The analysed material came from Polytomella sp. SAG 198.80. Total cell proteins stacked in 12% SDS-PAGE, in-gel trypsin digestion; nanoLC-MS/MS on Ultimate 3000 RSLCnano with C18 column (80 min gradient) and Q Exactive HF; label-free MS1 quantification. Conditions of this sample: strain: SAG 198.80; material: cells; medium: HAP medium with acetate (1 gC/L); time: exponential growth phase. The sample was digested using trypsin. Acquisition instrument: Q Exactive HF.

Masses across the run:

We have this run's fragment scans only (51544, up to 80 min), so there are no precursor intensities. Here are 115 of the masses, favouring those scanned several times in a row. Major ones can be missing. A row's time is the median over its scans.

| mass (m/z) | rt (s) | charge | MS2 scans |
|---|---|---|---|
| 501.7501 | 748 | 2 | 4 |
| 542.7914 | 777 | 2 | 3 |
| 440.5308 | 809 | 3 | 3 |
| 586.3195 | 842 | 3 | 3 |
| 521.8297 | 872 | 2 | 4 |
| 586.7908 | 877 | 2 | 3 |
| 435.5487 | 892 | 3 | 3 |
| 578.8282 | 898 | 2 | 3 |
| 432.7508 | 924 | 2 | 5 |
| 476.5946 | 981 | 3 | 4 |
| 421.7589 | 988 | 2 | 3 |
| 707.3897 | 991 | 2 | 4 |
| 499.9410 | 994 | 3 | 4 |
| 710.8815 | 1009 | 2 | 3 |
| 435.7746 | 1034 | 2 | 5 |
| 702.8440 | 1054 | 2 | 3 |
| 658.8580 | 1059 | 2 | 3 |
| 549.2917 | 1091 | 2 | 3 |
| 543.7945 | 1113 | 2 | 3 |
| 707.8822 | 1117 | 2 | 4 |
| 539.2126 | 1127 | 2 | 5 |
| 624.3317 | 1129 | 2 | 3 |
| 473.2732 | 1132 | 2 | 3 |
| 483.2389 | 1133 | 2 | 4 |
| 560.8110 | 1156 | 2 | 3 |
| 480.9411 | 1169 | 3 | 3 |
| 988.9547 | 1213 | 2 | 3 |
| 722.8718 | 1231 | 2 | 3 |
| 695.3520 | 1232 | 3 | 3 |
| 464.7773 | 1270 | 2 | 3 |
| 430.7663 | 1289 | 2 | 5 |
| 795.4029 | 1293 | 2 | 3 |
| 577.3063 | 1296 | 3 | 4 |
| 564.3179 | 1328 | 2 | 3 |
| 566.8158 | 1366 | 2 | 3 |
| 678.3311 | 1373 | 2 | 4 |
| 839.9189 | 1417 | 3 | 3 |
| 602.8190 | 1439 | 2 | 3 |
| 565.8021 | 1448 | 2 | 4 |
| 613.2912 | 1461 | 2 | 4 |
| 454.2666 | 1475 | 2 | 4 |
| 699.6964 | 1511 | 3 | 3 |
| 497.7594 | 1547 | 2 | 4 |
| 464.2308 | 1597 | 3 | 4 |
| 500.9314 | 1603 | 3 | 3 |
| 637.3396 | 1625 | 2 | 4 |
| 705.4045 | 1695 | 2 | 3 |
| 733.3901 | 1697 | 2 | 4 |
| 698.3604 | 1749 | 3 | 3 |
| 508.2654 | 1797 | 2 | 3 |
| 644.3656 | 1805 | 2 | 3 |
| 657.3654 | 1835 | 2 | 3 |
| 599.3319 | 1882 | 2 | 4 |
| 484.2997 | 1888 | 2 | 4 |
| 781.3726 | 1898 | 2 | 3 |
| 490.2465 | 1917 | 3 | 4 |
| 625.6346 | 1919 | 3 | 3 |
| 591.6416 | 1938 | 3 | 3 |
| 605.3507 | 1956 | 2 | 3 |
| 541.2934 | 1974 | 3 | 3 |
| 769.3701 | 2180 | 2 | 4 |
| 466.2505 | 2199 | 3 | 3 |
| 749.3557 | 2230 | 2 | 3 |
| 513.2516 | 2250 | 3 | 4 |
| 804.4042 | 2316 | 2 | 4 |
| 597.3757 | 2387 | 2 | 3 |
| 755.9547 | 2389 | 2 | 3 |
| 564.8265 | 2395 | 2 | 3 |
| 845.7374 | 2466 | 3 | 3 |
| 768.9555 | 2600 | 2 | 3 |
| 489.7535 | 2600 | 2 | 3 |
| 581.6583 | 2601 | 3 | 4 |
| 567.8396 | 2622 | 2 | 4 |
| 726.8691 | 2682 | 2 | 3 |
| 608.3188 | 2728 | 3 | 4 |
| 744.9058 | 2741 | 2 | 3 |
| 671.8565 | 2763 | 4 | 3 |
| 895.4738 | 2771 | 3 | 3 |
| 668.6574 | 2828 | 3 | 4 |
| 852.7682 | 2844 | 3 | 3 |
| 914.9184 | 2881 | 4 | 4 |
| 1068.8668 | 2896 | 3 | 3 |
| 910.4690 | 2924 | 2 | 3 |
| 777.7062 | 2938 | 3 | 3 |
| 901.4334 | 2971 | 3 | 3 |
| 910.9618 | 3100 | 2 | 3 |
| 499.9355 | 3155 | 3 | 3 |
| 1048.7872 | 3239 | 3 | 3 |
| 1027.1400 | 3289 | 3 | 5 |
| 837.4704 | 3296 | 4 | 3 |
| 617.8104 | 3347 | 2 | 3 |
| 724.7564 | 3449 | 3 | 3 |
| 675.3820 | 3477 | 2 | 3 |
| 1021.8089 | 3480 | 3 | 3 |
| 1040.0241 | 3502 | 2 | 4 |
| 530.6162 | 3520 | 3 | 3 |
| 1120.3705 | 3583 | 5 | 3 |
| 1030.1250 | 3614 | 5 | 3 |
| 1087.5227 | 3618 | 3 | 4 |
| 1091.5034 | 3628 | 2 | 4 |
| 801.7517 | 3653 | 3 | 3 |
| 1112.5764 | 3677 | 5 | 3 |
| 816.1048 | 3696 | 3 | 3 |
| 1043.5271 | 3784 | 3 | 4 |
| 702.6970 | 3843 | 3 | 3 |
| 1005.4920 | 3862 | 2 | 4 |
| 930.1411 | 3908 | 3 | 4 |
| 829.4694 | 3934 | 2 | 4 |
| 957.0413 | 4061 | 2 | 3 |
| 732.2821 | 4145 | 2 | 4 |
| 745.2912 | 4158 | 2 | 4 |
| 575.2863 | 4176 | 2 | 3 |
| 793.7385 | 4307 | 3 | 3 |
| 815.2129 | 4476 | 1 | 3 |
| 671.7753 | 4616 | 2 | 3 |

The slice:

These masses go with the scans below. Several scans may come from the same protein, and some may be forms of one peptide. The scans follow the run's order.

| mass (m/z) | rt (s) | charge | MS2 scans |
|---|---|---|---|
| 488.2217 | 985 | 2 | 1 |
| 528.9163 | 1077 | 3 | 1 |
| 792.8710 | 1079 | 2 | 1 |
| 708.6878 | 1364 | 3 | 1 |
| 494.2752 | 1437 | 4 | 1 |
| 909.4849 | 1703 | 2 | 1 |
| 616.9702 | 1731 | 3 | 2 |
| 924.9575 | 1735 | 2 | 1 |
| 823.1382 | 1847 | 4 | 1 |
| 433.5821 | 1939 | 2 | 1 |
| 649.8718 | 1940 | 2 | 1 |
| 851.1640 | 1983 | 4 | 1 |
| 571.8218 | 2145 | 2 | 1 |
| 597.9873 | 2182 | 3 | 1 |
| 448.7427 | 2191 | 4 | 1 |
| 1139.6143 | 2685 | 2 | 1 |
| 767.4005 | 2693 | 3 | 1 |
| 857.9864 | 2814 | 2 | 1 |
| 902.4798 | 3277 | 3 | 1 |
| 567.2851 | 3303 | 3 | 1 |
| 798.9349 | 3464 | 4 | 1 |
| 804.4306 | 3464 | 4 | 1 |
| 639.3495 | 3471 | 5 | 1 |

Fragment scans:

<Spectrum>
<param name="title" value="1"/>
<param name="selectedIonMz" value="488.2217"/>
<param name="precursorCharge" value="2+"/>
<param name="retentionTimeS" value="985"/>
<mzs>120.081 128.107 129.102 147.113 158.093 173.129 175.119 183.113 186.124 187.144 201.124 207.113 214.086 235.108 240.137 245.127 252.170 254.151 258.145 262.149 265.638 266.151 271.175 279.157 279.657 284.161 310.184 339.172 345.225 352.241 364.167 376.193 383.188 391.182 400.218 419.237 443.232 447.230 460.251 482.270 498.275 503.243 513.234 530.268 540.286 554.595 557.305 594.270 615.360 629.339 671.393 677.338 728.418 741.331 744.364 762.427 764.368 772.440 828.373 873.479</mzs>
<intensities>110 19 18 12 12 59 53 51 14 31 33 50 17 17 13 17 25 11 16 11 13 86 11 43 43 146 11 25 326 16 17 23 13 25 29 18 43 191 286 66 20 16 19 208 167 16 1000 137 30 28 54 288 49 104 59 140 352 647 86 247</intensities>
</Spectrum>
Best candidate: FSFM(ox)ANSR
Est. probability: 0.90
Protein: Dihydrolipoyl dehydrogenase (PPAR00522_LOCUS5763, A0A6U0UY25, Polytomella parva)
Fragment assignments: 120.081 [immonium F] | 158.093 [y(1)-NH3] | 175.119 [y(1)] | 207.113 [a(2)] | 235.108 [b(2)] | 245.127 [y(2)-NH3] | 262.149 [y(2)] | 364.167 [b(3)-H2O] | 376.193 [y(3)] | 447.230 [y(4)] | 530.268 [y(5)-CH4SO] | 594.270 [y(5)] | 677.338 [y(6)-CH4SO] | 741.331 [y(6)] | 764.368 [y(7)-CH4SO] | 828.373 [y(7)]

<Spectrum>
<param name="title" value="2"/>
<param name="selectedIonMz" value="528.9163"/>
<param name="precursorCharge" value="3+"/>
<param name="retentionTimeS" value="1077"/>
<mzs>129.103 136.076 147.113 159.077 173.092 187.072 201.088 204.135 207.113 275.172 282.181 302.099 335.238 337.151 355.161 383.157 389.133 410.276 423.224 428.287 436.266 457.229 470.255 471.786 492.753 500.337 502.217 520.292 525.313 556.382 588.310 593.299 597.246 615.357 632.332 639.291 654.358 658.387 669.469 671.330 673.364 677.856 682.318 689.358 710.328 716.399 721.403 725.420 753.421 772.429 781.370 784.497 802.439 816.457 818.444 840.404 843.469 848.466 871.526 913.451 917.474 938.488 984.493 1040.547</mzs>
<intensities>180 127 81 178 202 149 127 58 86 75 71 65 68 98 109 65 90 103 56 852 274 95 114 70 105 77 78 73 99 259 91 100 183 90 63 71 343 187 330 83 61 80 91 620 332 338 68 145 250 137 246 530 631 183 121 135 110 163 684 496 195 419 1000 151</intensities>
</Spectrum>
Best candidate: AEEDGVAC(cam)VEHIAGK
Est. probability: 0.99
Protein: Dihydrolipoyl dehydrogenase (PPAR00522_LOCUS5763, A0A6U0UY25, Polytomella parva)
Fragment assignments: 129.103 [y(1)-H2O] | 147.113 [y(1)] | 173.092 [a(2)] | 201.088 [b(2)] | 204.135 [y(2)] | 275.172 [y(3)] | 302.099 [internal-EDG] | 457.229 [y(8)++] | 492.753 [y(9)++] | 525.313 [y(5)] | 654.358 [y(6)] | 753.421 [y(7)] | 913.451 [y(8)] | 984.493 [y(9)]

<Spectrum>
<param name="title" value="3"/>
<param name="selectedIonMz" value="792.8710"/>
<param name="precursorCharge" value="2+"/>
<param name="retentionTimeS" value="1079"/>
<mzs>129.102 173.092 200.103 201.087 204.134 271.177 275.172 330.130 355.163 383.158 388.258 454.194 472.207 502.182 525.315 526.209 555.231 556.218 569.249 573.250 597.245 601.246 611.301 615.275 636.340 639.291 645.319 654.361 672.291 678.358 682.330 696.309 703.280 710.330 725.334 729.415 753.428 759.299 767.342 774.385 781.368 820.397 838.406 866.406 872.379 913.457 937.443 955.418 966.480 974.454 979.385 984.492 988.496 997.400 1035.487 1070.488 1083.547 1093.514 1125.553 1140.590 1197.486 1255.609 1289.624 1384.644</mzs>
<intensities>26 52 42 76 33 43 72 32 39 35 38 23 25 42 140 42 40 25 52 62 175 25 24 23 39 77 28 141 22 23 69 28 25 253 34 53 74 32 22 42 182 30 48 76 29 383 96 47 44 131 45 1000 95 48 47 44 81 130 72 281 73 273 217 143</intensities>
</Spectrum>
Same neutral mass as scan 2, at another charge and at about the same time. Shared peaks include that scan's b(2), y(2), y(3), y(5), y(6), y(7), y(8) and y(9).
Best candidate: AEEDGVAC(cam)VEHIAGK
Est. probability: 0.99
Protein: Dihydrolipoyl dehydrogenase (PPAR00522_LOCUS5763, A0A6U0UY25, Polytomella parva)
Fragment assignments: 129.102 [y(1)-H2O] | 173.092 [a(2)] | 201.087 [b(2)] | 204.134 [y(2)] | 275.172 [y(3)] | 330.130 [b(3)] | 388.258 [y(4)] | 502.182 [b(5)] | 525.315 [y(5)] | 526.209 [internal-C(cam)VEH] | 573.250 [a(6)] | 601.246 [b(6)] | 636.340 [y(6)-H2O] | 654.361 [y(6)] | 672.291 [b(7)] | 753.428 [y(7)] | 913.457 [y(8)] | 966.480 [y(9)-H2O] | 984.492 [y(9)] | 1083.547 [y(10)] | 1140.590 [y(11)] | 1197.486 [b(11)] | 1255.609 [y(12)] | 1384.644 [y(13)]

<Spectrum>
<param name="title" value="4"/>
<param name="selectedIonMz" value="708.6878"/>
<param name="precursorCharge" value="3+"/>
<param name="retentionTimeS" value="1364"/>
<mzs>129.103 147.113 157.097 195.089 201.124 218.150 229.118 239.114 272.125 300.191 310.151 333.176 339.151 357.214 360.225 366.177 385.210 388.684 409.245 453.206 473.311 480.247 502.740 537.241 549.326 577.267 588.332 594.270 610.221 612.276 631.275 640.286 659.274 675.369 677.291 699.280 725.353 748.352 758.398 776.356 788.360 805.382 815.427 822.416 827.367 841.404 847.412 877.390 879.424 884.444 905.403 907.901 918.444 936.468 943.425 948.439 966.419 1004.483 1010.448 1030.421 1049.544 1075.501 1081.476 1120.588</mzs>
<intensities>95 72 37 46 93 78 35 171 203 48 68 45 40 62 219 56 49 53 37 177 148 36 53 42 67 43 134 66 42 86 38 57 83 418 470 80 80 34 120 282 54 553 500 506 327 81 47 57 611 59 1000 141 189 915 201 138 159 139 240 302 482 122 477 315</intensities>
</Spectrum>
Best candidate: M(ox)KSANEVEVALNDGTSTTLK
Est. probability: 0.90
Protein: Dihydrolipoyl dehydrogenase (PPAR00522_LOCUS5763, A0A6U0UY25, Polytomella parva)
Fragment assignments: 129.103 [y(1)-H2O] | 147.113 [y(1)] | 201.124 [internal-EV-CO] | 229.118 [internal-EV] | 339.151 [b(6)++] | 388.684 [b(7)++] | 453.206 [b(8)++] | 502.740 [b(9)++] | 549.326 [y(5)] | 659.274 [b(6)-H2O] | 677.291 [b(6)] | 776.356 [b(7)] | 788.360 [b(15)++] | 805.382 [y(8)-NH3] | 822.416 [y(8)] | 841.404 [b(8)-CH4SO] | 905.403 [b(8)] | 918.444 [y(9)-H2O] | 936.468 [y(9)] | 1004.483 [b(9)] | 1049.544 [y(10)] | 1075.501 [b(10)] | 1120.588 [y(11)]

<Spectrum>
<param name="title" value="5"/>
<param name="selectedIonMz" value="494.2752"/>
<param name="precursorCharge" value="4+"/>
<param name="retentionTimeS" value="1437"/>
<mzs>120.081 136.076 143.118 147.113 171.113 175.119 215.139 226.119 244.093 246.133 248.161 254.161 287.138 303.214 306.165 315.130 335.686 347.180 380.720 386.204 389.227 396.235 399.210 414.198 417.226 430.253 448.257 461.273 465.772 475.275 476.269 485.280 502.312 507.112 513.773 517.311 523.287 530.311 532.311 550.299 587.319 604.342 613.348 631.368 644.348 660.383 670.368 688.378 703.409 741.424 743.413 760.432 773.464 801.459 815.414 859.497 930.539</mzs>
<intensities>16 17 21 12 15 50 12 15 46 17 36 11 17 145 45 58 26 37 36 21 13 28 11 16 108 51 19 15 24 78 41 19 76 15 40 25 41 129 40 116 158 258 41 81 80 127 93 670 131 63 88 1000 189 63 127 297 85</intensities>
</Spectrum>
Best candidate: RPYLTGLGADAVGVSVDKR
Est. probability: 0.99
Protein: Dihydrolipoyl dehydrogenase (PPAR00522_LOCUS5763, A0A6U0UY25, Polytomella parva)
Fragment assignments: 136.076 [immonium Y] | 143.118 [internal-GL-CO] | 171.113 [internal-GL] | 175.119 [y(1)] | 215.139 [internal-LT] | 244.093 [internal-GAD] | 254.161 [b(2)] | 303.214 [y(2)] | 315.130 [internal-GADA] | 335.686 [b(6)-H2O++] | 380.720 [y(7)++] | 389.227 [a(3)] | 399.210 [b(3)-H2O] | 417.226 [b(3)] | 430.253 [y(8)++] | 465.772 [y(9)++] | 502.312 [a(4)] | 513.773 [b(10)-H2O++] | 517.311 [y(4)] | 523.287 [y(10)++] | 530.311 [b(4)] | 550.299 [y(11)-NH3++] | 587.319 [y(12)++] | 604.342 [y(5)] | 613.348 [b(5)-H2O] | 660.383 [a(6)] | 670.368 [b(6)-H2O] | 688.378 [b(6)] | 703.409 [y(6)] | 743.413 [y(7)-NH3] | 760.432 [y(7)] | 773.464 [a(7)] | 801.459 [b(7)] | 859.497 [y(8)] | 930.539 [y(9)]

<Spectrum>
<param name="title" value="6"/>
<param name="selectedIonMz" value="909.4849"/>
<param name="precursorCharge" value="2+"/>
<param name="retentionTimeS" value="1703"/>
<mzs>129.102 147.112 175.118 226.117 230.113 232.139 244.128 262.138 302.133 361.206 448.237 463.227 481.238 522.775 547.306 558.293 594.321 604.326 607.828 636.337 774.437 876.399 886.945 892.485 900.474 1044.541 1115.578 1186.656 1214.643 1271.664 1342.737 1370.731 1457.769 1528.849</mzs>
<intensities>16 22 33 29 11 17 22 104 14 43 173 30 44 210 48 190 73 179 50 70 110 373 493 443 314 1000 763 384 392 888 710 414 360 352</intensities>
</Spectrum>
Against scan 5, the neutral mass is about 156.12 Da lighter. Moved by the same mass: scan 5's y(5) to 448.237 (y(4) here), y(6) to 547.306 (y(5) here), y(7) to 604.326 (y(6) here), y(9) to 774.437 (y(8) here).
Best candidate: RPYLTGLGADAVGVSVDK
Est. probability: 0.99
Protein: Dihydrolipoyl dehydrogenase (PPAR00522_LOCUS5763, A0A6U0UY25, Polytomella parva)
Fragment assignments: 129.102 [y(1)-H2O] | 147.112 [y(1)] | 244.128 [y(2)-H2O] | 262.138 [y(2)] | 302.133 [internal-SVD] | 361.206 [y(3)] | 448.237 [y(4)] | 522.775 [b(10)++] | 547.306 [y(5)] | 558.293 [b(11)++] | 604.326 [y(6)] | 607.828 [b(12)++] | 636.337 [b(13)++] | 774.437 [y(8)] | 900.474 [precursor-H2O++] | 1044.541 [b(10)] | 1115.578 [b(11)] | 1186.656 [a(12)] | 1214.643 [b(12)] | 1271.664 [b(13)] | 1342.737 [a(14)] | 1370.731 [b(14)] | 1457.769 [b(15)]

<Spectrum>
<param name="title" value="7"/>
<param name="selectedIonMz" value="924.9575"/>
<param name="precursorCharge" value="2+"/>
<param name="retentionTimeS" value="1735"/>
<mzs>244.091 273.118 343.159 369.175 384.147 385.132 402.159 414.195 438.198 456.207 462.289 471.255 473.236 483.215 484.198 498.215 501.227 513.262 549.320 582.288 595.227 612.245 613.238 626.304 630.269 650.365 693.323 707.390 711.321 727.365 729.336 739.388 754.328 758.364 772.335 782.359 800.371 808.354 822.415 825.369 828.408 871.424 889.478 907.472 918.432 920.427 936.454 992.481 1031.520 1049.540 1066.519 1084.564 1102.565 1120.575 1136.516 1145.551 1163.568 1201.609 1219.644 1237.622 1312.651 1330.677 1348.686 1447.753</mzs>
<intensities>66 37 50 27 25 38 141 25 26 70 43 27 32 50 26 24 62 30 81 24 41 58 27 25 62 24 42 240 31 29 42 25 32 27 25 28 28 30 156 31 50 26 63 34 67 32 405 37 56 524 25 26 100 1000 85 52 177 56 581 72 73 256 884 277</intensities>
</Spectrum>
Against scan 4, the neutral mass is about 275.14 Da lighter. Recurring here: scan 4's y(5), y(8), y(9), y(10) and y(11). Moved by the same mass: scan 4's b(6) to 402.159 (b(4) here), b(7) to 501.227 (b(5) here), b(8) to 630.269 (b(6) here), b(9) to 729.336 (b(7) here), b(10) to 800.371 (b(8) here).
Best candidate: SANEVEVALNDGTSTTLK
Est. probability: 0.99
Protein: Dihydrolipoyl dehydrogenase (PPAR00522_LOCUS5763, A0A6U0UY25, Polytomella parva)
Fragment assignments: 244.091 [internal-NE] | 273.118 [b(3)] | 343.159 [internal-NEV] | 384.147 [b(4)-H2O] | 385.132 [b(4)-NH3] | 402.159 [b(4)] | 414.195 [internal-ANEV] | 462.289 [y(4)] | 483.215 [b(5)-H2O] | 484.198 [b(5)-NH3] | 501.227 [b(5)] | 549.320 [y(5)] | 613.238 [b(6)-NH3] | 630.269 [b(6)] | 650.365 [y(6)] | 707.390 [y(7)] | 711.321 [b(7)-H2O] | 729.336 [b(7)] | 782.359 [b(8)-H2O] | 800.371 [b(8)] | 822.415 [y(8)] | 936.454 [y(9)] | 1049.540 [y(10)] | 1102.565 [y(11)-H2O] | 1120.575 [y(11)] | 1219.644 [y(12)] | 1330.677 [y(13)-H2O] | 1348.686 [y(13)] | 1447.753 [y(14)]

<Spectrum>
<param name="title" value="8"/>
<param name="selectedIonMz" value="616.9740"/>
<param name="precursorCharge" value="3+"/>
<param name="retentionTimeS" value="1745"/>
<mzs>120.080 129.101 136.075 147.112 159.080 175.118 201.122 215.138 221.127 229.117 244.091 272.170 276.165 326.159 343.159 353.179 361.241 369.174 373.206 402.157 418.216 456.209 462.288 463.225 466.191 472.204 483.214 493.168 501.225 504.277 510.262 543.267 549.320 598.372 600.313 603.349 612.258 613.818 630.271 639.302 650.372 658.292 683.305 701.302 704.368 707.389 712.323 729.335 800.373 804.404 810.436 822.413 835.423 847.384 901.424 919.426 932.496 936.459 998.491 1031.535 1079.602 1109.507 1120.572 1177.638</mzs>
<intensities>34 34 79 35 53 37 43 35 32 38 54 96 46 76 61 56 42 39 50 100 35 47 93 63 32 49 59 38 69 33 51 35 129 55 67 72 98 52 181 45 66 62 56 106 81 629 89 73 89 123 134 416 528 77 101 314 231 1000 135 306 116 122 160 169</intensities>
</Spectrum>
Same neutral mass as scan 7, at another charge and at about the same time. Recurring here: scan 7's b(8), y(4), y(5), y(6), y(7), y(8), y(9) and y(11).
Best candidate: SANEVEVALNDGTSTTLK
Est. probability: 0.99
Protein: Dihydrolipoyl dehydrogenase (PPAR00522_LOCUS5763, A0A6U0UY25, Polytomella parva)
Fragment assignments: 129.101 [y(1)-H2O] | 147.112 [y(1)] | 201.122 [internal-EV-CO] | 215.138 [internal-TL] | 229.117 [internal-EV] | 244.091 [internal-NE] | 343.159 [internal-NEV] | 361.241 [y(3)] | 402.157 [b(4)] | 462.288 [y(4)] | 472.204 [internal-NEVE] | 483.214 [b(5)-H2O] | 501.225 [b(5)] | 549.320 [y(5)] | 612.258 [b(6)-H2O] | 630.271 [b(6)] | 650.372 [y(6)] | 707.389 [y(7)] | 729.335 [b(7)] | 800.373 [b(8)] | 804.404 [y(8)-H2O] | 822.413 [y(8)] | 919.426 [y(9)-NH3] | 936.459 [y(9)] | 1031.535 [y(10)-H2O] | 1120.572 [y(11)]

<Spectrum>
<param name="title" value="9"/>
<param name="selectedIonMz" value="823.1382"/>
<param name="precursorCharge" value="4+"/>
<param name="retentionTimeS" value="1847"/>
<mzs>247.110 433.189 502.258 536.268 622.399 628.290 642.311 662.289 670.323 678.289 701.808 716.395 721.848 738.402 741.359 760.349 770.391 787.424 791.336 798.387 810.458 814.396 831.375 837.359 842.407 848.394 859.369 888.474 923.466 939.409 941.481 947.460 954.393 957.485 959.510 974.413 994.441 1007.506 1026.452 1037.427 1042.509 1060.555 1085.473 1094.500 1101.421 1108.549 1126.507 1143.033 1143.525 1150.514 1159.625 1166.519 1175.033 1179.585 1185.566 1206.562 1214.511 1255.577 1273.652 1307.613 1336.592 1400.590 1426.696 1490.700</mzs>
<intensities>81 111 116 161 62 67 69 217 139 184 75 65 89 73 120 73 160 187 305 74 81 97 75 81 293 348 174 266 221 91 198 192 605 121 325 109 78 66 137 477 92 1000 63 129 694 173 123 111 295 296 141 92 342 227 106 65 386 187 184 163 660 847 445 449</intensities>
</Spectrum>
Best candidate: VGHVNYATVPSIC(cam)YTHPEVAM(ox)VGLSEDEAK
Est. probability: 0.90
Protein: Dihydrolipoyl dehydrogenase (PPAR00522_LOCUS5763, A0A6U0UY25, Polytomella parva)
Fragment assignments: 670.323 [b(6)] | 678.289 [y(6)] | 741.359 [b(7)] | 831.375 [y(8)-NH3] | 842.407 [b(8)] | 848.394 [y(8)] | 923.466 [b(9)-H2O] | 941.481 [b(9)] | 947.460 [y(9)] | 1026.452 [y(18)++] | 1094.500 [y(10)] | 1108.549 [b(11)-NH3] | 1126.507 [y(20)++] | 1143.033 [y(21)-CH4SO++] | 1143.525 [y(21)-CH4SO++ 13C] | 1166.519 [y(21)-NH3++] | 1175.033 [y(21)++] | 1426.696 [y(14)-CH4SO] | 1490.700 [y(14)]
Probable co-eluting peptide: ATAENVTATGLDDIVR (2+, m/z 823.42): 787.424 [y(7)] | 888.474 [y(8)] | 959.510 [y(9)] | 1060.555 [y(10)] | 1159.625 [y(11)]

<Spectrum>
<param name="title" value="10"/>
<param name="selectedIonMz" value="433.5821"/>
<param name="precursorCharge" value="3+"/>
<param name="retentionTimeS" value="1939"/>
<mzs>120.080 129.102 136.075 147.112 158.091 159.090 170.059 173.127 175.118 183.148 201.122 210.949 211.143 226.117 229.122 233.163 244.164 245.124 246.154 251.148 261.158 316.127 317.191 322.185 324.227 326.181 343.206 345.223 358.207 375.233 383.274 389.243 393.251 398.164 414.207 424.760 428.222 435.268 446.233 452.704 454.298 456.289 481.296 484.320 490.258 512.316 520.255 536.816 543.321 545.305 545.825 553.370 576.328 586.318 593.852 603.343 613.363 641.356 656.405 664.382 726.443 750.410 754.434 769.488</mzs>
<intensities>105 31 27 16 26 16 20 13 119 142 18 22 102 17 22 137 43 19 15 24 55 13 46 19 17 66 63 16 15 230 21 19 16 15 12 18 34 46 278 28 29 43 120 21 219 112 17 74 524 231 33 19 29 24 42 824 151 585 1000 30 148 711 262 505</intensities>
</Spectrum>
Best candidate: RLLEELVEAAR
Est. probability: 0.99
Protein: BCS1 N-terminal domain-containing protein (PPAR00522_LOCUS8688, A0A7S0YIH0, Polytomella parva)
Fragment assignments: 158.091 [y(1)-NH3] | 175.118 [y(1)] | 246.154 [y(2)] | 317.191 [y(3)] | 383.274 [b(3)] | 428.222 [y(4)-H2O] | 446.233 [y(4)] | 484.320 [a(4)] | 512.316 [b(4)] | 545.305 [y(5)] | 613.363 [a(5)] | 641.356 [b(5)] | 726.443 [a(6)] | 754.434 [b(6)]

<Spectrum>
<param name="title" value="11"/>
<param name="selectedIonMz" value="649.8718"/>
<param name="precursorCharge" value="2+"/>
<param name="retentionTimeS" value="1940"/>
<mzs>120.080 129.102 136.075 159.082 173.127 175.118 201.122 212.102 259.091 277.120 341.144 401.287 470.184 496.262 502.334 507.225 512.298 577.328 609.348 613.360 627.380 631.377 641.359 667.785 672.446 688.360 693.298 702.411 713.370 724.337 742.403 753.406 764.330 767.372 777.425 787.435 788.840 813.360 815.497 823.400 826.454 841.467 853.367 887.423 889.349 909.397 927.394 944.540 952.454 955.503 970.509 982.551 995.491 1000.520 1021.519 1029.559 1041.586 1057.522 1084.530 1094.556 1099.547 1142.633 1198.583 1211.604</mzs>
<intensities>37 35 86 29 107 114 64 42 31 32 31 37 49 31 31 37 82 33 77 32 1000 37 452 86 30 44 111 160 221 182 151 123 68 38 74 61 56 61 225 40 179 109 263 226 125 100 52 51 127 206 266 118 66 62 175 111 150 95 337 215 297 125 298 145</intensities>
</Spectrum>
Best candidate: RLLEELVEAAR
Est. probability: 0.90
Protein: BCS1 N-terminal domain-containing protein (PPAR00522_LOCUS8688, A0A7S0YIH0, Polytomella parva)
Fragment assignments: 175.118 [y(1)] | 613.360 [a(5)] | 641.359 [b(5)] | 787.435 [y(7)] | 982.551 [b(8)] | 1029.559 [y(9)] | 1142.633 [y(10)]

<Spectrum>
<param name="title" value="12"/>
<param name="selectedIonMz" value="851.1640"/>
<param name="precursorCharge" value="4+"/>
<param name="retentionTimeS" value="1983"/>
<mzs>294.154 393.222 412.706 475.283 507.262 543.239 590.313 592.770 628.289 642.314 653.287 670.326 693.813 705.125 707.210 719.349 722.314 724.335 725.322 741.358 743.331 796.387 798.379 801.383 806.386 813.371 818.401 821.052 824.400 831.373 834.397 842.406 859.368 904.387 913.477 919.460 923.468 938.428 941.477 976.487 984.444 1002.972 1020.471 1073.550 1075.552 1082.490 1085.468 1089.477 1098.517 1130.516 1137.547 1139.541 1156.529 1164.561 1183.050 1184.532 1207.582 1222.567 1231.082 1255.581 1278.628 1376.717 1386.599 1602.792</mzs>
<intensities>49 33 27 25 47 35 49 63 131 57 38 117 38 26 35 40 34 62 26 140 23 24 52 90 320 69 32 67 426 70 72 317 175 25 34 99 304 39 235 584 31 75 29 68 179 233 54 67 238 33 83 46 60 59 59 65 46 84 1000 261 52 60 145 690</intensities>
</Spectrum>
Compared with scan 9, this peptide measures about 112.10 Da heavier. Recurring here: scan 9's b(6), b(7), b(8) and b(9). Moved by the same mass, divided by the ion's charge: that scan's y(14) to 1602.792 (y(15) here), y(18)++ to 1082.490 (y(19)++ here), y(21)++ to 1231.082 (y(22)++ here).
Best candidate: VGHVNYATVPSIC(cam)YTHPEVAMVGLSEDEAKK
Est. probability: 0.99
Protein: Dihydrolipoyl dehydrogenase (PPAR00522_LOCUS5763, A0A6U0UY25, Polytomella parva)
Fragment assignments: 294.154 [b(3)] | 393.222 [b(4)] | 412.706 [b(8)-H2O++] | 475.283 [y(4)] | 507.262 [b(5)] | 590.313 [y(5)] | 670.326 [b(6)] | 719.349 [y(6)] | 722.314 [internal-PSIC(cam)YT] | 724.335 [b(7)-NH3] | 741.358 [b(7)] | 806.386 [y(7)] | 821.052 [y(22)+++] | 824.400 [b(8)-H2O] | 842.406 [b(8)] | 913.477 [a(9)] | 919.460 [y(8)] | 923.468 [b(9)-H2O] | 941.477 [b(9)] | 976.487 [y(9)] | 1075.552 [y(10)] | 1082.490 [y(19)++] | 1098.517 [b(20)++] | 1130.516 [y(20)-NH3++] | 1222.567 [y(22)-NH3++] | 1231.082 [y(22)++] | 1376.717 [y(13)] | 1602.792 [y(15)]

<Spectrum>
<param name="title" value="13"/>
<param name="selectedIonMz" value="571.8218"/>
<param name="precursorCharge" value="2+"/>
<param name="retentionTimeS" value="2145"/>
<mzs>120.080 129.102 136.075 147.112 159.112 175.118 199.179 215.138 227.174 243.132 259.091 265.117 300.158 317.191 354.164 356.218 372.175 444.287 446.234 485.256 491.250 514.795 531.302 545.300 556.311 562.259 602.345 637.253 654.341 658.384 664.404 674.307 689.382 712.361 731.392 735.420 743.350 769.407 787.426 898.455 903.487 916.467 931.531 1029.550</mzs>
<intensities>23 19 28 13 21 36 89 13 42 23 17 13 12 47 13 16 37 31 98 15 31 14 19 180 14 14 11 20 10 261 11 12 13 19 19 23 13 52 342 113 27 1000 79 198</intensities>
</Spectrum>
Compared with scan 10, this peptide measures about 156.10 Da lighter. The peaks in common include that scan's y(1), y(3), y(4) and y(5). Shifted by that mass: scan 10's b(3) to 227.174 (b(2) here), b(4) to 356.218 (b(3) here), b(5) to 485.256 (b(4) here).
Best candidate: LLEELVEAAR
Est. probability: 0.99
Protein: BCS1 N-terminal domain-containing protein (PPAR00522_LOCUS8688, A0A7S0YIH0, Polytomella parva)
Fragment assignments: 175.118 [y(1)] | 199.179 [a(2)] | 215.138 [internal-LE-CO] | 227.174 [b(2)] | 243.132 [internal-LE] | 259.091 [internal-EE] | 317.191 [y(3)] | 354.164 [internal-LEE-H2O] | 356.218 [b(3)] | 372.175 [internal-LEE] | 446.234 [y(4)] | 485.256 [b(4)] | 545.300 [y(5)] | 658.384 [y(6)] | 787.426 [y(7)] | 898.455 [y(8)-H2O] | 916.467 [y(8)] | 1029.550 [y(9)]

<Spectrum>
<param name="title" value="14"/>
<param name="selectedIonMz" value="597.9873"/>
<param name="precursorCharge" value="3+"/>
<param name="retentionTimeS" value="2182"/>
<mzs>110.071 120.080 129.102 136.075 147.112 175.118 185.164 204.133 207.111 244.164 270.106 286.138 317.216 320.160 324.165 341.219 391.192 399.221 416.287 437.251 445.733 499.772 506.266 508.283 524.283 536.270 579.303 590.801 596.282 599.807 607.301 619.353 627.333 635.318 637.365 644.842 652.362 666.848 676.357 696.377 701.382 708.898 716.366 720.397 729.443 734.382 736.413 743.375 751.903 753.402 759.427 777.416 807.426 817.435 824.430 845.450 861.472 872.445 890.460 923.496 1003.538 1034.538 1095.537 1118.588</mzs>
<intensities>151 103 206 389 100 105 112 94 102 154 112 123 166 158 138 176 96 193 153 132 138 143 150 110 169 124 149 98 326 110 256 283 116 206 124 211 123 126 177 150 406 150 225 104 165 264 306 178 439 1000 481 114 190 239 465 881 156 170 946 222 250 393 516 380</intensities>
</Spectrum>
Best candidate: GVYAIGDIIHGPMLAHK
Est. probability: 0.99
Protein: Dihydrolipoyl dehydrogenase (PPAR00522_LOCUS5763, A0A6U0UY25, Polytomella parva)
Fragment assignments: 110.071 [immonium H] | 129.102 [a(2)] | 136.075 [immonium Y] | 147.112 [y(1)] | 286.138 [internal-IGD] | 320.160 [b(3)] | 391.192 [b(4)] | 399.221 [internal-IGDI] | 445.733 [y(8)++] | 644.842 [y(12)++] | 696.377 [y(6)] | 701.382 [y(13)++] | 753.402 [y(7)] | 890.460 [y(8)] | 1003.538 [y(9)]
Probable co-eluting peptide: SVHLSLVANPSHLEAVNTVVLGK (4+, m/z 596.83): 204.133 [y(2)] | 317.216 [y(3)] | 324.165 [b(3)] | 416.287 [y(4)] | 437.251 [b(4)] | 637.365 [b(6)]

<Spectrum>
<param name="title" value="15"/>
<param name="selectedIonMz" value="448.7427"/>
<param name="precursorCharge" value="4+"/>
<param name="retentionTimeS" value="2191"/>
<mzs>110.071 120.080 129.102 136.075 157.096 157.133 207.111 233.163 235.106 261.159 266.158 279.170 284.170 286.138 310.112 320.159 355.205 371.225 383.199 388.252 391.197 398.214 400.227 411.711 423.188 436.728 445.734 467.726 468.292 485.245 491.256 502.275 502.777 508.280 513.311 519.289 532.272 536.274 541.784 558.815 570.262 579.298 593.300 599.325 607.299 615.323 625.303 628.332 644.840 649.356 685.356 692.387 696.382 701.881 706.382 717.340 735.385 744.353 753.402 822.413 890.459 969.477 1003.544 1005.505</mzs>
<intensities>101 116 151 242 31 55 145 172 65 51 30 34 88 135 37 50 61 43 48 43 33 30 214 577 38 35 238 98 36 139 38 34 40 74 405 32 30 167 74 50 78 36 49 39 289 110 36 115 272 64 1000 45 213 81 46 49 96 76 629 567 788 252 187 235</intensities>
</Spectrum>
Same neutral mass as scan 14, at another charge and at about the same time. The peaks in common include that scan's b(3), b(4), y(6), y(7), y(8), y(8)++, y(9) and y(12)++.
Best candidate: GVYAIGDIIHGPMLAHK
Est. probability: 0.99
Protein: Dihydrolipoyl dehydrogenase (PPAR00522_LOCUS5763, A0A6U0UY25, Polytomella parva)
Fragment assignments: 110.071 [immonium H] | 129.102 [a(2)] | 136.075 [immonium Y] | 157.096 [b(2)] | 266.158 [y(2)-H2O] | 284.170 [y(2)] | 286.138 [internal-IGD] | 320.159 [b(3)] | 355.205 [y(3)] | 391.197 [b(4)] | 445.734 [y(8)++] | 468.292 [y(4)] | 502.275 [y(9)++] | 502.777 [y(9)++ 13C] | 558.815 [y(10)++] | 599.325 [y(5)] | 644.840 [y(12)++] | 696.382 [y(6)] | 753.402 [y(7)] | 890.459 [y(8)] | 1003.544 [y(9)]

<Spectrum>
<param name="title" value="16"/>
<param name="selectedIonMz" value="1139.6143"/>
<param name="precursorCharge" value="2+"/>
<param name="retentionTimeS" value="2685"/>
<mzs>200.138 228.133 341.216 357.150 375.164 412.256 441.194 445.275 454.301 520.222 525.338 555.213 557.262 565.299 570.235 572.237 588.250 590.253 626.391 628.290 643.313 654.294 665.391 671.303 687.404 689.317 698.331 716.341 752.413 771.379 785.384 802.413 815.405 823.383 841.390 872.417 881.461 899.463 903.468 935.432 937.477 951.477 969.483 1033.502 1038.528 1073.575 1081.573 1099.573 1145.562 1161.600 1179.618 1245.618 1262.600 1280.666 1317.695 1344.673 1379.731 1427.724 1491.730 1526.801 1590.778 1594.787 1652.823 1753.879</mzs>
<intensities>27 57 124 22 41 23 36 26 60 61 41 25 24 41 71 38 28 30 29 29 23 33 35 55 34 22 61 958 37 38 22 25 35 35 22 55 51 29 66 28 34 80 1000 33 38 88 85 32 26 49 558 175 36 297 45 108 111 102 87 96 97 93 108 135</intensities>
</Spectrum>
Best candidate: NILLATGSEVTPLPGVPVDEEK
Est. probability: 0.99
Protein: Dihydrolipoyl dehydrogenase (PPAR00522_LOCUS5763, A0A6U0UY25, Polytomella parva)
Fragment assignments: 200.138 [a(2)] | 228.133 [b(2)] | 341.216 [b(3)] | 441.194 [internal-PVDE] | 454.301 [b(4)] | 520.222 [y(4)] | 525.338 [b(5)] | 570.235 [internal-PVDEE] | 665.391 [b(7)-H2O] | 698.331 [y(6)-H2O] | 716.341 [y(6)] | 815.405 [y(7)] | 881.461 [b(9)-H2O] | 951.477 [y(9)-H2O] | 969.483 [y(9)] | 1073.575 [y(21)-H2O++] | 1081.573 [b(11)-H2O] | 1161.600 [y(11)-H2O] | 1179.618 [y(11)] | 1280.666 [y(12)] | 1379.731 [y(13)] | 1652.823 [y(16)] | 1753.879 [y(17)]

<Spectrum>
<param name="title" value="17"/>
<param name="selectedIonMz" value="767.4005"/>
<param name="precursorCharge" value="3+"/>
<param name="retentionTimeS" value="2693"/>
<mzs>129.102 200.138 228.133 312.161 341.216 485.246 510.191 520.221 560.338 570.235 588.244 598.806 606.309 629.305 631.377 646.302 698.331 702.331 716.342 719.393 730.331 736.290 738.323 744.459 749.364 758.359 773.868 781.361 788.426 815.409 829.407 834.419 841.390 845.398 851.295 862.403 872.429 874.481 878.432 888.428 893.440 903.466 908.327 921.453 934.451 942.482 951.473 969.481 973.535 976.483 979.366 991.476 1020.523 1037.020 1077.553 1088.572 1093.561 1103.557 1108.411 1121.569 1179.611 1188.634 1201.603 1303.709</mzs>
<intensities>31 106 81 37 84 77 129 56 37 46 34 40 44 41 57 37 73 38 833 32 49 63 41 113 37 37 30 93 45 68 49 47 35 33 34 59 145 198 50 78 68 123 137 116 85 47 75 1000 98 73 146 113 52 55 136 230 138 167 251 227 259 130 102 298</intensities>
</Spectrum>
Compared with scan 16, this peptide measures about 21.97 Da heavier. The peaks in common include scan 16's b(2), b(3), y(4), y(6), y(7), y(9) and y(11).
Best candidate: NILLATGSEVTPLPGVPVDEEK with a sodium ion in place of a proton (+21.982 Da); the site is not settled
Est. probability: 0.90
Protein: Dihydrolipoyl dehydrogenase (PPAR00522_LOCUS5763, A0A6U0UY25, Polytomella parva)
Fragment assignments: 129.102 [y(1)-H2O] | 200.138 [a(2)] | 228.133 [b(2)] | 341.216 [b(3)] | 485.246 [y(9)++] | 520.221 [y(4)] | 570.235 [internal-PVDEE] | 698.331 [y(6)-H2O] | 716.342 [y(6)] | 815.409 [y(7)] | 872.429 [y(8)] | 888.428 [y(17)++] | 921.453 [b(9)] | 951.473 [y(9)-H2O] | 969.481 [y(9)] | 1020.523 [b(10)] | 1037.020 [y(20)++] | 1093.561 [y(21)++] | 1103.557 [b(11)-H2O] | 1121.569 [b(11)] | 1179.611 [y(11)] | 1201.603 [b(12)-NH3]

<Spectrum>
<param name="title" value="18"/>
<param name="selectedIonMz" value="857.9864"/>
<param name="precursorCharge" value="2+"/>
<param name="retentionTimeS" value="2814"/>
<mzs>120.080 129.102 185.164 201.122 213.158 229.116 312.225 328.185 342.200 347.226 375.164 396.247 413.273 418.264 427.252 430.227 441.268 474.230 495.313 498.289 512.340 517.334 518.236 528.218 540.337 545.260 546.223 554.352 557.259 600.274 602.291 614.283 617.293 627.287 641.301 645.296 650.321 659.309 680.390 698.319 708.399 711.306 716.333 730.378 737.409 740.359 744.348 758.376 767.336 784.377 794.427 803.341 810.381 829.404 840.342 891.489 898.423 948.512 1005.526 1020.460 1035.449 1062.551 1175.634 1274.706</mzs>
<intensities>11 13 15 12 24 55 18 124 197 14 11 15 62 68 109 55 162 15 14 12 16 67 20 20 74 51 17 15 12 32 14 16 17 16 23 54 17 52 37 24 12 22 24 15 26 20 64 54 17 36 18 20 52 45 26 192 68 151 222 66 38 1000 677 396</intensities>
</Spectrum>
Best candidate: IDLVVIGGGPGGYVASIK
Est. probability: 0.99
Protein: Dihydrolipoyl dehydrogenase (PPAR00522_LOCUS5763, A0A6U0UY25, Polytomella parva)
Fragment assignments: 129.102 [y(1)-H2O] | 185.164 [internal-LV-CO] | 201.122 [a(2)] | 213.158 [internal-LV] | 229.116 [b(2)] | 312.225 [internal-LVV] | 328.185 [internal-DLV] | 342.200 [b(3)] | 347.226 [y(3)] | 375.164 [internal-PGGY] | 413.273 [a(4)] | 418.264 [y(4)] | 427.252 [internal-DLVV] | 441.268 [b(4)] | 474.230 [internal-PGGYV] | 512.340 [a(5)] | 517.334 [y(5)] | 540.337 [b(5)] | 680.390 [y(6)] | 737.409 [y(7)] | 794.427 [y(8)] | 891.489 [y(9)] | 948.512 [y(10)] | 1005.526 [y(11)] | 1062.551 [y(12)] | 1175.634 [y(13)] | 1274.706 [y(14)]

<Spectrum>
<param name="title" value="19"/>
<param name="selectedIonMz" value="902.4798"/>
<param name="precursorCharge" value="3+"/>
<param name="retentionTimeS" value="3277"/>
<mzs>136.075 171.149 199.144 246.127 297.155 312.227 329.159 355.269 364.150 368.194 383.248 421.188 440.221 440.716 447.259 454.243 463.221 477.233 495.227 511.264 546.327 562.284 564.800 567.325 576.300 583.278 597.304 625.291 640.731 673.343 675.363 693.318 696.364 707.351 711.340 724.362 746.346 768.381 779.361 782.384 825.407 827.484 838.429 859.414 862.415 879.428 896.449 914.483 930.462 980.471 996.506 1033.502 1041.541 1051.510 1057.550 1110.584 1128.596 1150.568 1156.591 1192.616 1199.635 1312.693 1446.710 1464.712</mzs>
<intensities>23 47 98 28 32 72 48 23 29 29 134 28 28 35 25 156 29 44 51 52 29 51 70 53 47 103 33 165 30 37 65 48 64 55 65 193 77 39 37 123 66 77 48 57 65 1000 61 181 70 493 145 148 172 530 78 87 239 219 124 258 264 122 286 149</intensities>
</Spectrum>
Best candidate: VVIAYEPVWAIGTGVVATPAQAQEVH
Est. probability: 0.90
Protein: Plastid triose phosphate isomerase (A6XGS7, Polytomella parva)
Fragment assignments: 136.075 [immonium Y] | 171.149 [a(2)] | 199.144 [b(2)] | 297.155 [internal-PAQ] | 312.227 [b(3)] | 364.150 [internal-AYE] | 368.194 [internal-PAQA] | 440.221 [y(8)++] | 447.259 [internal-VIAY] | 454.243 [internal-PVWA] | 477.233 [internal-IAYE] | 495.227 [y(4)-NH3] | 546.327 [b(5)] | 567.325 [internal-PVWAI] | 583.278 [y(5)] | 625.291 [internal-PAQAQE] | 675.363 [b(6)] | 693.318 [y(6)-H2O] | 711.340 [y(6)] | 724.362 [y(15)-NH3++] | 782.384 [y(7)] | 862.415 [y(8)-NH3] | 879.428 [y(8)] | 980.471 [y(9)] | 1033.502 [y(10)-H2O] | 1051.510 [y(10)] | 1110.584 [b(10)-H2O] | 1128.596 [b(10)] | 1150.568 [y(11)] | 1446.710 [y(15)-H2O]

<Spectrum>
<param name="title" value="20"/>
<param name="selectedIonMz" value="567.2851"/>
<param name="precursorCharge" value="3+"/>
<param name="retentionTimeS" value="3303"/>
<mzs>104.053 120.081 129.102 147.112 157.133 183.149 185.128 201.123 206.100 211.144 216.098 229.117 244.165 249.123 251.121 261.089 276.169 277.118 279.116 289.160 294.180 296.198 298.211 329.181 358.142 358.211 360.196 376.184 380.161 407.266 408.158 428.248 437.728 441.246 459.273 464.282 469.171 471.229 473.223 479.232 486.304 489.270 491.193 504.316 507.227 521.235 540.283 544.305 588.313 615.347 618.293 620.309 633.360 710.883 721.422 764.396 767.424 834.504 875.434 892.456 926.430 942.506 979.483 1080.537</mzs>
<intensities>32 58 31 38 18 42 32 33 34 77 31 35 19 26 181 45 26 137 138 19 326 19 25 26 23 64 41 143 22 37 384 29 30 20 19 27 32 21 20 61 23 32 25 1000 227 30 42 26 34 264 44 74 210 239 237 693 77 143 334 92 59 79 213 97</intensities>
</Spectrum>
Best candidate: MFEVLTSQMEPLFK
Est. probability: 0.99
Protein: Plastid triose phosphate isomerase (A6XGS7, Polytomella parva)
Fragment assignments: 104.053 [immonium M] | 120.081 [immonium F] | 129.102 [y(1)-H2O] | 147.112 [y(1)] | 183.149 [internal-PL-CO] | 201.123 [internal-EV-CO] | 211.144 [internal-PL] | 216.098 [internal-SQ] | 229.117 [internal-EV] | 249.123 [internal-FE-CO] | 251.121 [a(2)] | 261.089 [internal-ME] | 276.169 [y(2)-H2O] | 277.118 [internal-FE] | 279.116 [b(2)] | 294.180 [y(2)] | 358.142 [internal-MEP] | 358.211 [internal-PLF] | 376.184 [internal-FEV] | 380.161 [a(3)] | 407.266 [y(3)] | 408.158 [b(3)] | 437.728 [y(7)-H2O++] | 471.229 [internal-MEPL] | 479.232 [a(4)] | 486.304 [y(4)-H2O] | 489.270 [internal-FEVL] | 504.316 [y(4)] | 507.227 [b(4)] | 588.313 [y(10)-H2O++] | 615.347 [y(5)-H2O] | 620.309 [b(5)] | 633.360 [y(5)] | 764.396 [y(6)] | 875.434 [y(7)-NH3] | 892.456 [y(7)] | 979.483 [y(8)] | 1080.537 [y(9)]

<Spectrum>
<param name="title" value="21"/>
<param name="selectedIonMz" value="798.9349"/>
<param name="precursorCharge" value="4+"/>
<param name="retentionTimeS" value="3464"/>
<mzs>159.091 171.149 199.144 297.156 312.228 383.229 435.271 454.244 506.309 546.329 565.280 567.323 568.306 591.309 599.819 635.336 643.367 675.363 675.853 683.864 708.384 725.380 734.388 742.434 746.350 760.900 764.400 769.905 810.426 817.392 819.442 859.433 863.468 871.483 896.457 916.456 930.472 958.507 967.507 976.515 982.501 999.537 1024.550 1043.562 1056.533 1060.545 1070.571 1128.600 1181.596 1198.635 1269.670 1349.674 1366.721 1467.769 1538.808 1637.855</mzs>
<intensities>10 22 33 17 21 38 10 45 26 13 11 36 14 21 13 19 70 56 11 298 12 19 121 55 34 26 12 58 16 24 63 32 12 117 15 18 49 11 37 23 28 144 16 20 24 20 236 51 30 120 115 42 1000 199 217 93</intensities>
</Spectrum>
Compared with scan 19, the neutral mass is about 487.29 Da heavier. Shared peaks include scan 19's b(2), b(3), b(5), b(6) and b(10). Moved by the same mass, divided by the ion's charge: that scan's y(5) to 1070.571 (y(9) here), y(6) to 1198.635 (y(10) here), y(7) to 1269.670 (y(11) here), y(8) to 1366.721 (y(12) here), y(8)++ to 683.864 (y(12)++ here).
Best candidate: VVIAYEPVWAIGTGVVATPAQAQEVHAFLR
Est. probability: 0.99
Protein: Plastid triose phosphate isomerase (A6XGS7, Polytomella parva)
Fragment assignments: 159.091 [immonium W] | 171.149 [a(2)] | 199.144 [b(2)] | 297.156 [internal-PAQ] | 312.228 [b(3)] | 435.271 [y(3)] | 454.244 [internal-PVWA] | 506.309 [y(4)] | 546.329 [b(5)] | 591.309 [y(10)-NH3++] | 599.819 [y(10)++] | 635.336 [y(11)++] | 643.367 [y(5)] | 675.363 [b(6)] | 683.864 [y(12)++] | 725.380 [y(13)-H2O++] | 734.388 [y(13)++] | 742.434 [y(6)] | 760.900 [y(14)-H2O++] | 769.905 [y(14)++] | 810.426 [y(15)-H2O++] | 819.442 [y(15)++] | 871.483 [b(8)] | 967.507 [y(19)-H2O++] | 976.515 [y(19)++] | 982.501 [y(8)-NH3] | 999.537 [y(8)] | 1024.550 [y(20)-NH3++] | 1070.571 [y(9)] | 1128.600 [b(10)] | 1181.596 [y(10)-NH3] | 1198.635 [y(10)] | 1269.670 [y(11)] | 1366.721 [y(12)] | 1467.769 [y(13)] | 1538.808 [y(14)]

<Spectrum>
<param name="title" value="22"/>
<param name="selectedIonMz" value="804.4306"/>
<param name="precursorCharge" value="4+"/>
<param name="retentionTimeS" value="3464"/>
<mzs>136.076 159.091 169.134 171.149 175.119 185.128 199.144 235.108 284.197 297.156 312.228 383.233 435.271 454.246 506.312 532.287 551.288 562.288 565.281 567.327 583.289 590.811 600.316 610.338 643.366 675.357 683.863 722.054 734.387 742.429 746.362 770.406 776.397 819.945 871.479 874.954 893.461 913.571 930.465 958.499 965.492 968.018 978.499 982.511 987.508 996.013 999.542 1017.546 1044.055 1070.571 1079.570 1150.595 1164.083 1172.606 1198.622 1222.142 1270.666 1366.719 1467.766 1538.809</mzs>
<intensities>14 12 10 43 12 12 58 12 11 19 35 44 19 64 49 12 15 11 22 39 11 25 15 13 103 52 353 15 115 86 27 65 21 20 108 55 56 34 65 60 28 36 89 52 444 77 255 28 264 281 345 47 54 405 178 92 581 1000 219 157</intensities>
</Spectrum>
Best candidate: unassigned

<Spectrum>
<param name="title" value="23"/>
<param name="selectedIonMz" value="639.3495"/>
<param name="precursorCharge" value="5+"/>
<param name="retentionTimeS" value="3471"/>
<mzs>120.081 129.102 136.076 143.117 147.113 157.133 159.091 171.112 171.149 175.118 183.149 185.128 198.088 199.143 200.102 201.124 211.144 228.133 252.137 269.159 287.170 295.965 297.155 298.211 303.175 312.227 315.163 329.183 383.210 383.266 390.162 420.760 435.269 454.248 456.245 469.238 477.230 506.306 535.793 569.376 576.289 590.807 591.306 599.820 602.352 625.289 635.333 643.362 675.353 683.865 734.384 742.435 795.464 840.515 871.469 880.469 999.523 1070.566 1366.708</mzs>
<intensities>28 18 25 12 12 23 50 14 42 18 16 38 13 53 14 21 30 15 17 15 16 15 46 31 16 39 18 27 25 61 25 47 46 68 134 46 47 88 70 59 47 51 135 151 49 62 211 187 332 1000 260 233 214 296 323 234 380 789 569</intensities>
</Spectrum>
The same neutral mass as scan 21, at another charge and at about the same time. Shared peaks include scan 21's y(6), y(8), y(9), y(10)++, y(11)++, y(12), y(12)++ and y(13)++.
Best candidate: VVIAYEPVWAIGTGVVATPAQAQEVHAFLR
Est. probability: 0.99
Protein: Plastid triose phosphate isomerase (A6XGS7, Polytomella parva)
Fragment assignments: 120.081 [immonium F] | 136.076 [immonium Y] | 143.117 [internal-IG-CO] | 157.133 [internal-IA-CO] | 159.091 [immonium W] | 171.112 [internal-IG] | 171.149 [a(2)] | 175.118 [y(1)] | 185.128 [internal-IA] | 199.143 [b(2)] | 200.102 [internal-AQ] | 297.155 [internal-PAQ] | 312.227 [b(3)] | 315.163 [internal-GTGV] | 329.183 [internal-IGTG] | 383.266 [b(4)] | 390.162 [internal-YEP] | 435.269 [y(3)] | 456.245 [y(12)+++] | 477.230 [internal-IAYE] | 506.306 [y(4)] | 535.793 [y(9)++] | 590.807 [y(10)-H2O++] | 591.306 [y(10)-NH3++] | 599.820 [y(10)++] | 625.289 [internal-PAQAQE] | 635.333 [y(11)++] | 643.362 [y(5)] | 675.353 [y(12)-NH3++] | 683.865 [y(12)++] | 734.384 [y(13)++] | 742.435 [y(6)] | 871.469 [y(7)] | 999.523 [y(8)] | 1070.566 [y(9)] | 1366.708 [y(12)]

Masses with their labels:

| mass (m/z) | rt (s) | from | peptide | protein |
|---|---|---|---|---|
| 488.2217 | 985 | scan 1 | FSFM(ox)ANSR | Dihydrolipoyl dehydrogenase (A0A6U0UY25) |
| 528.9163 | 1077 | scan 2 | AEEDGVAC(cam)VEHIAGK | Dihydrolipoyl dehydrogenase (A0A6U0UY25) |
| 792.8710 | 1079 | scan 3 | AEEDGVAC(cam)VEHIAGK | Dihydrolipoyl dehydrogenase (A0A6U0UY25) |
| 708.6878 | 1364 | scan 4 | M(ox)KSANEVEVALNDGTSTTLK | Dihydrolipoyl dehydrogenase (A0A6U0UY25) |
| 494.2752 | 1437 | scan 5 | RPYLTGLGADAVGVSVDKR | Dihydrolipoyl dehydrogenase (A0A6U0UY25) |
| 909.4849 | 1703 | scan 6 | RPYLTGLGADAVGVSVDK | Dihydrolipoyl dehydrogenase (A0A6U0UY25) |
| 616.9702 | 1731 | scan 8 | SANEVEVALNDGTSTTLK | Dihydrolipoyl dehydrogenase (A0A6U0UY25) |
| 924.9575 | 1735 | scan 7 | SANEVEVALNDGTSTTLK | Dihydrolipoyl dehydrogenase (A0A6U0UY25) |
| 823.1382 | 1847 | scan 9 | VGHVNYATVPSIC(cam)YTHPEVAM(ox)VGLSEDEAK | Dihydrolipoyl dehydrogenase (A0A6U0UY25) |
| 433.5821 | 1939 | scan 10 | RLLEELVEAAR | BCS1 N-terminal domain-containing protein (A0A7S0YIH0) |
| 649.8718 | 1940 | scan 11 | RLLEELVEAAR | BCS1 N-terminal domain-containing protein (A0A7S0YIH0) |
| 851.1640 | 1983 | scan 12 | VGHVNYATVPSIC(cam)YTHPEVAMVGLSEDEAKK | Dihydrolipoyl dehydrogenase (A0A6U0UY25) |
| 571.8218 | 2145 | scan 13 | LLEELVEAAR | BCS1 N-terminal domain-containing protein (A0A7S0YIH0) |
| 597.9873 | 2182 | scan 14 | GVYAIGDIIHGPMLAHK | Dihydrolipoyl dehydrogenase (A0A6U0UY25) |
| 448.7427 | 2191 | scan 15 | GVYAIGDIIHGPMLAHK | Dihydrolipoyl dehydrogenase (A0A6U0UY25) |
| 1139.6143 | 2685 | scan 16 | NILLATGSEVTPLPGVPVDEEK | Dihydrolipoyl dehydrogenase (A0A6U0UY25) |
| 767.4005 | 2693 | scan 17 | NILLATGSEVTPLPGVPVDEEK with a sodium ion in place of a proton (+21.982 Da) (unlocalised) | Dihydrolipoyl dehydrogenase (A0A6U0UY25) |
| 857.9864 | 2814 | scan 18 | IDLVVIGGGPGGYVASIK | Dihydrolipoyl dehydrogenase (A0A6U0UY25) |
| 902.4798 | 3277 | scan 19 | VVIAYEPVWAIGTGVVATPAQAQEVH | Plastid triose phosphate isomerase (A6XGS7) |
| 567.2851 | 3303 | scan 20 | MFEVLTSQMEPLFK | Plastid triose phosphate isomerase (A6XGS7) |
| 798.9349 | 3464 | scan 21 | VVIAYEPVWAIGTGVVATPAQAQEVHAFLR | Plastid triose phosphate isomerase (A6XGS7) |
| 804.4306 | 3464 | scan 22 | not assigned | - |
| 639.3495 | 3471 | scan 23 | VVIAYEPVWAIGTGVVATPAQAQEVHAFLR | Plastid triose phosphate isomerase (A6XGS7) |

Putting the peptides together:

- Scans 1, 2, 3, 4, 5, 6, 7, 8, 9, 12, 14, 15, 16, 17 and 18: 11 peptides of Dihydrolipoyl dehydrogenase (PPAR00522_LOCUS5763, A0A6U0UY25, Polytomella parva). These scans cover residues 40-57, 153-172, 175-196, 311-329, 344-406 and 416-423 of its 504 residues.
- Scans 10, 11 and 13: 2 peptides of BCS1 N-terminal domain-containing protein (PPAR00522_LOCUS8688, A0A7S0YIH0, Polytomella parva). These scans cover residues 183-193 of its 344 residues.
- Scans 19, 20, 21 and 23: 3 peptides of Plastid triose phosphate isomerase (A6XGS7, Polytomella parva). These scans cover residues 173-186 and 194-223 of its 226 residues.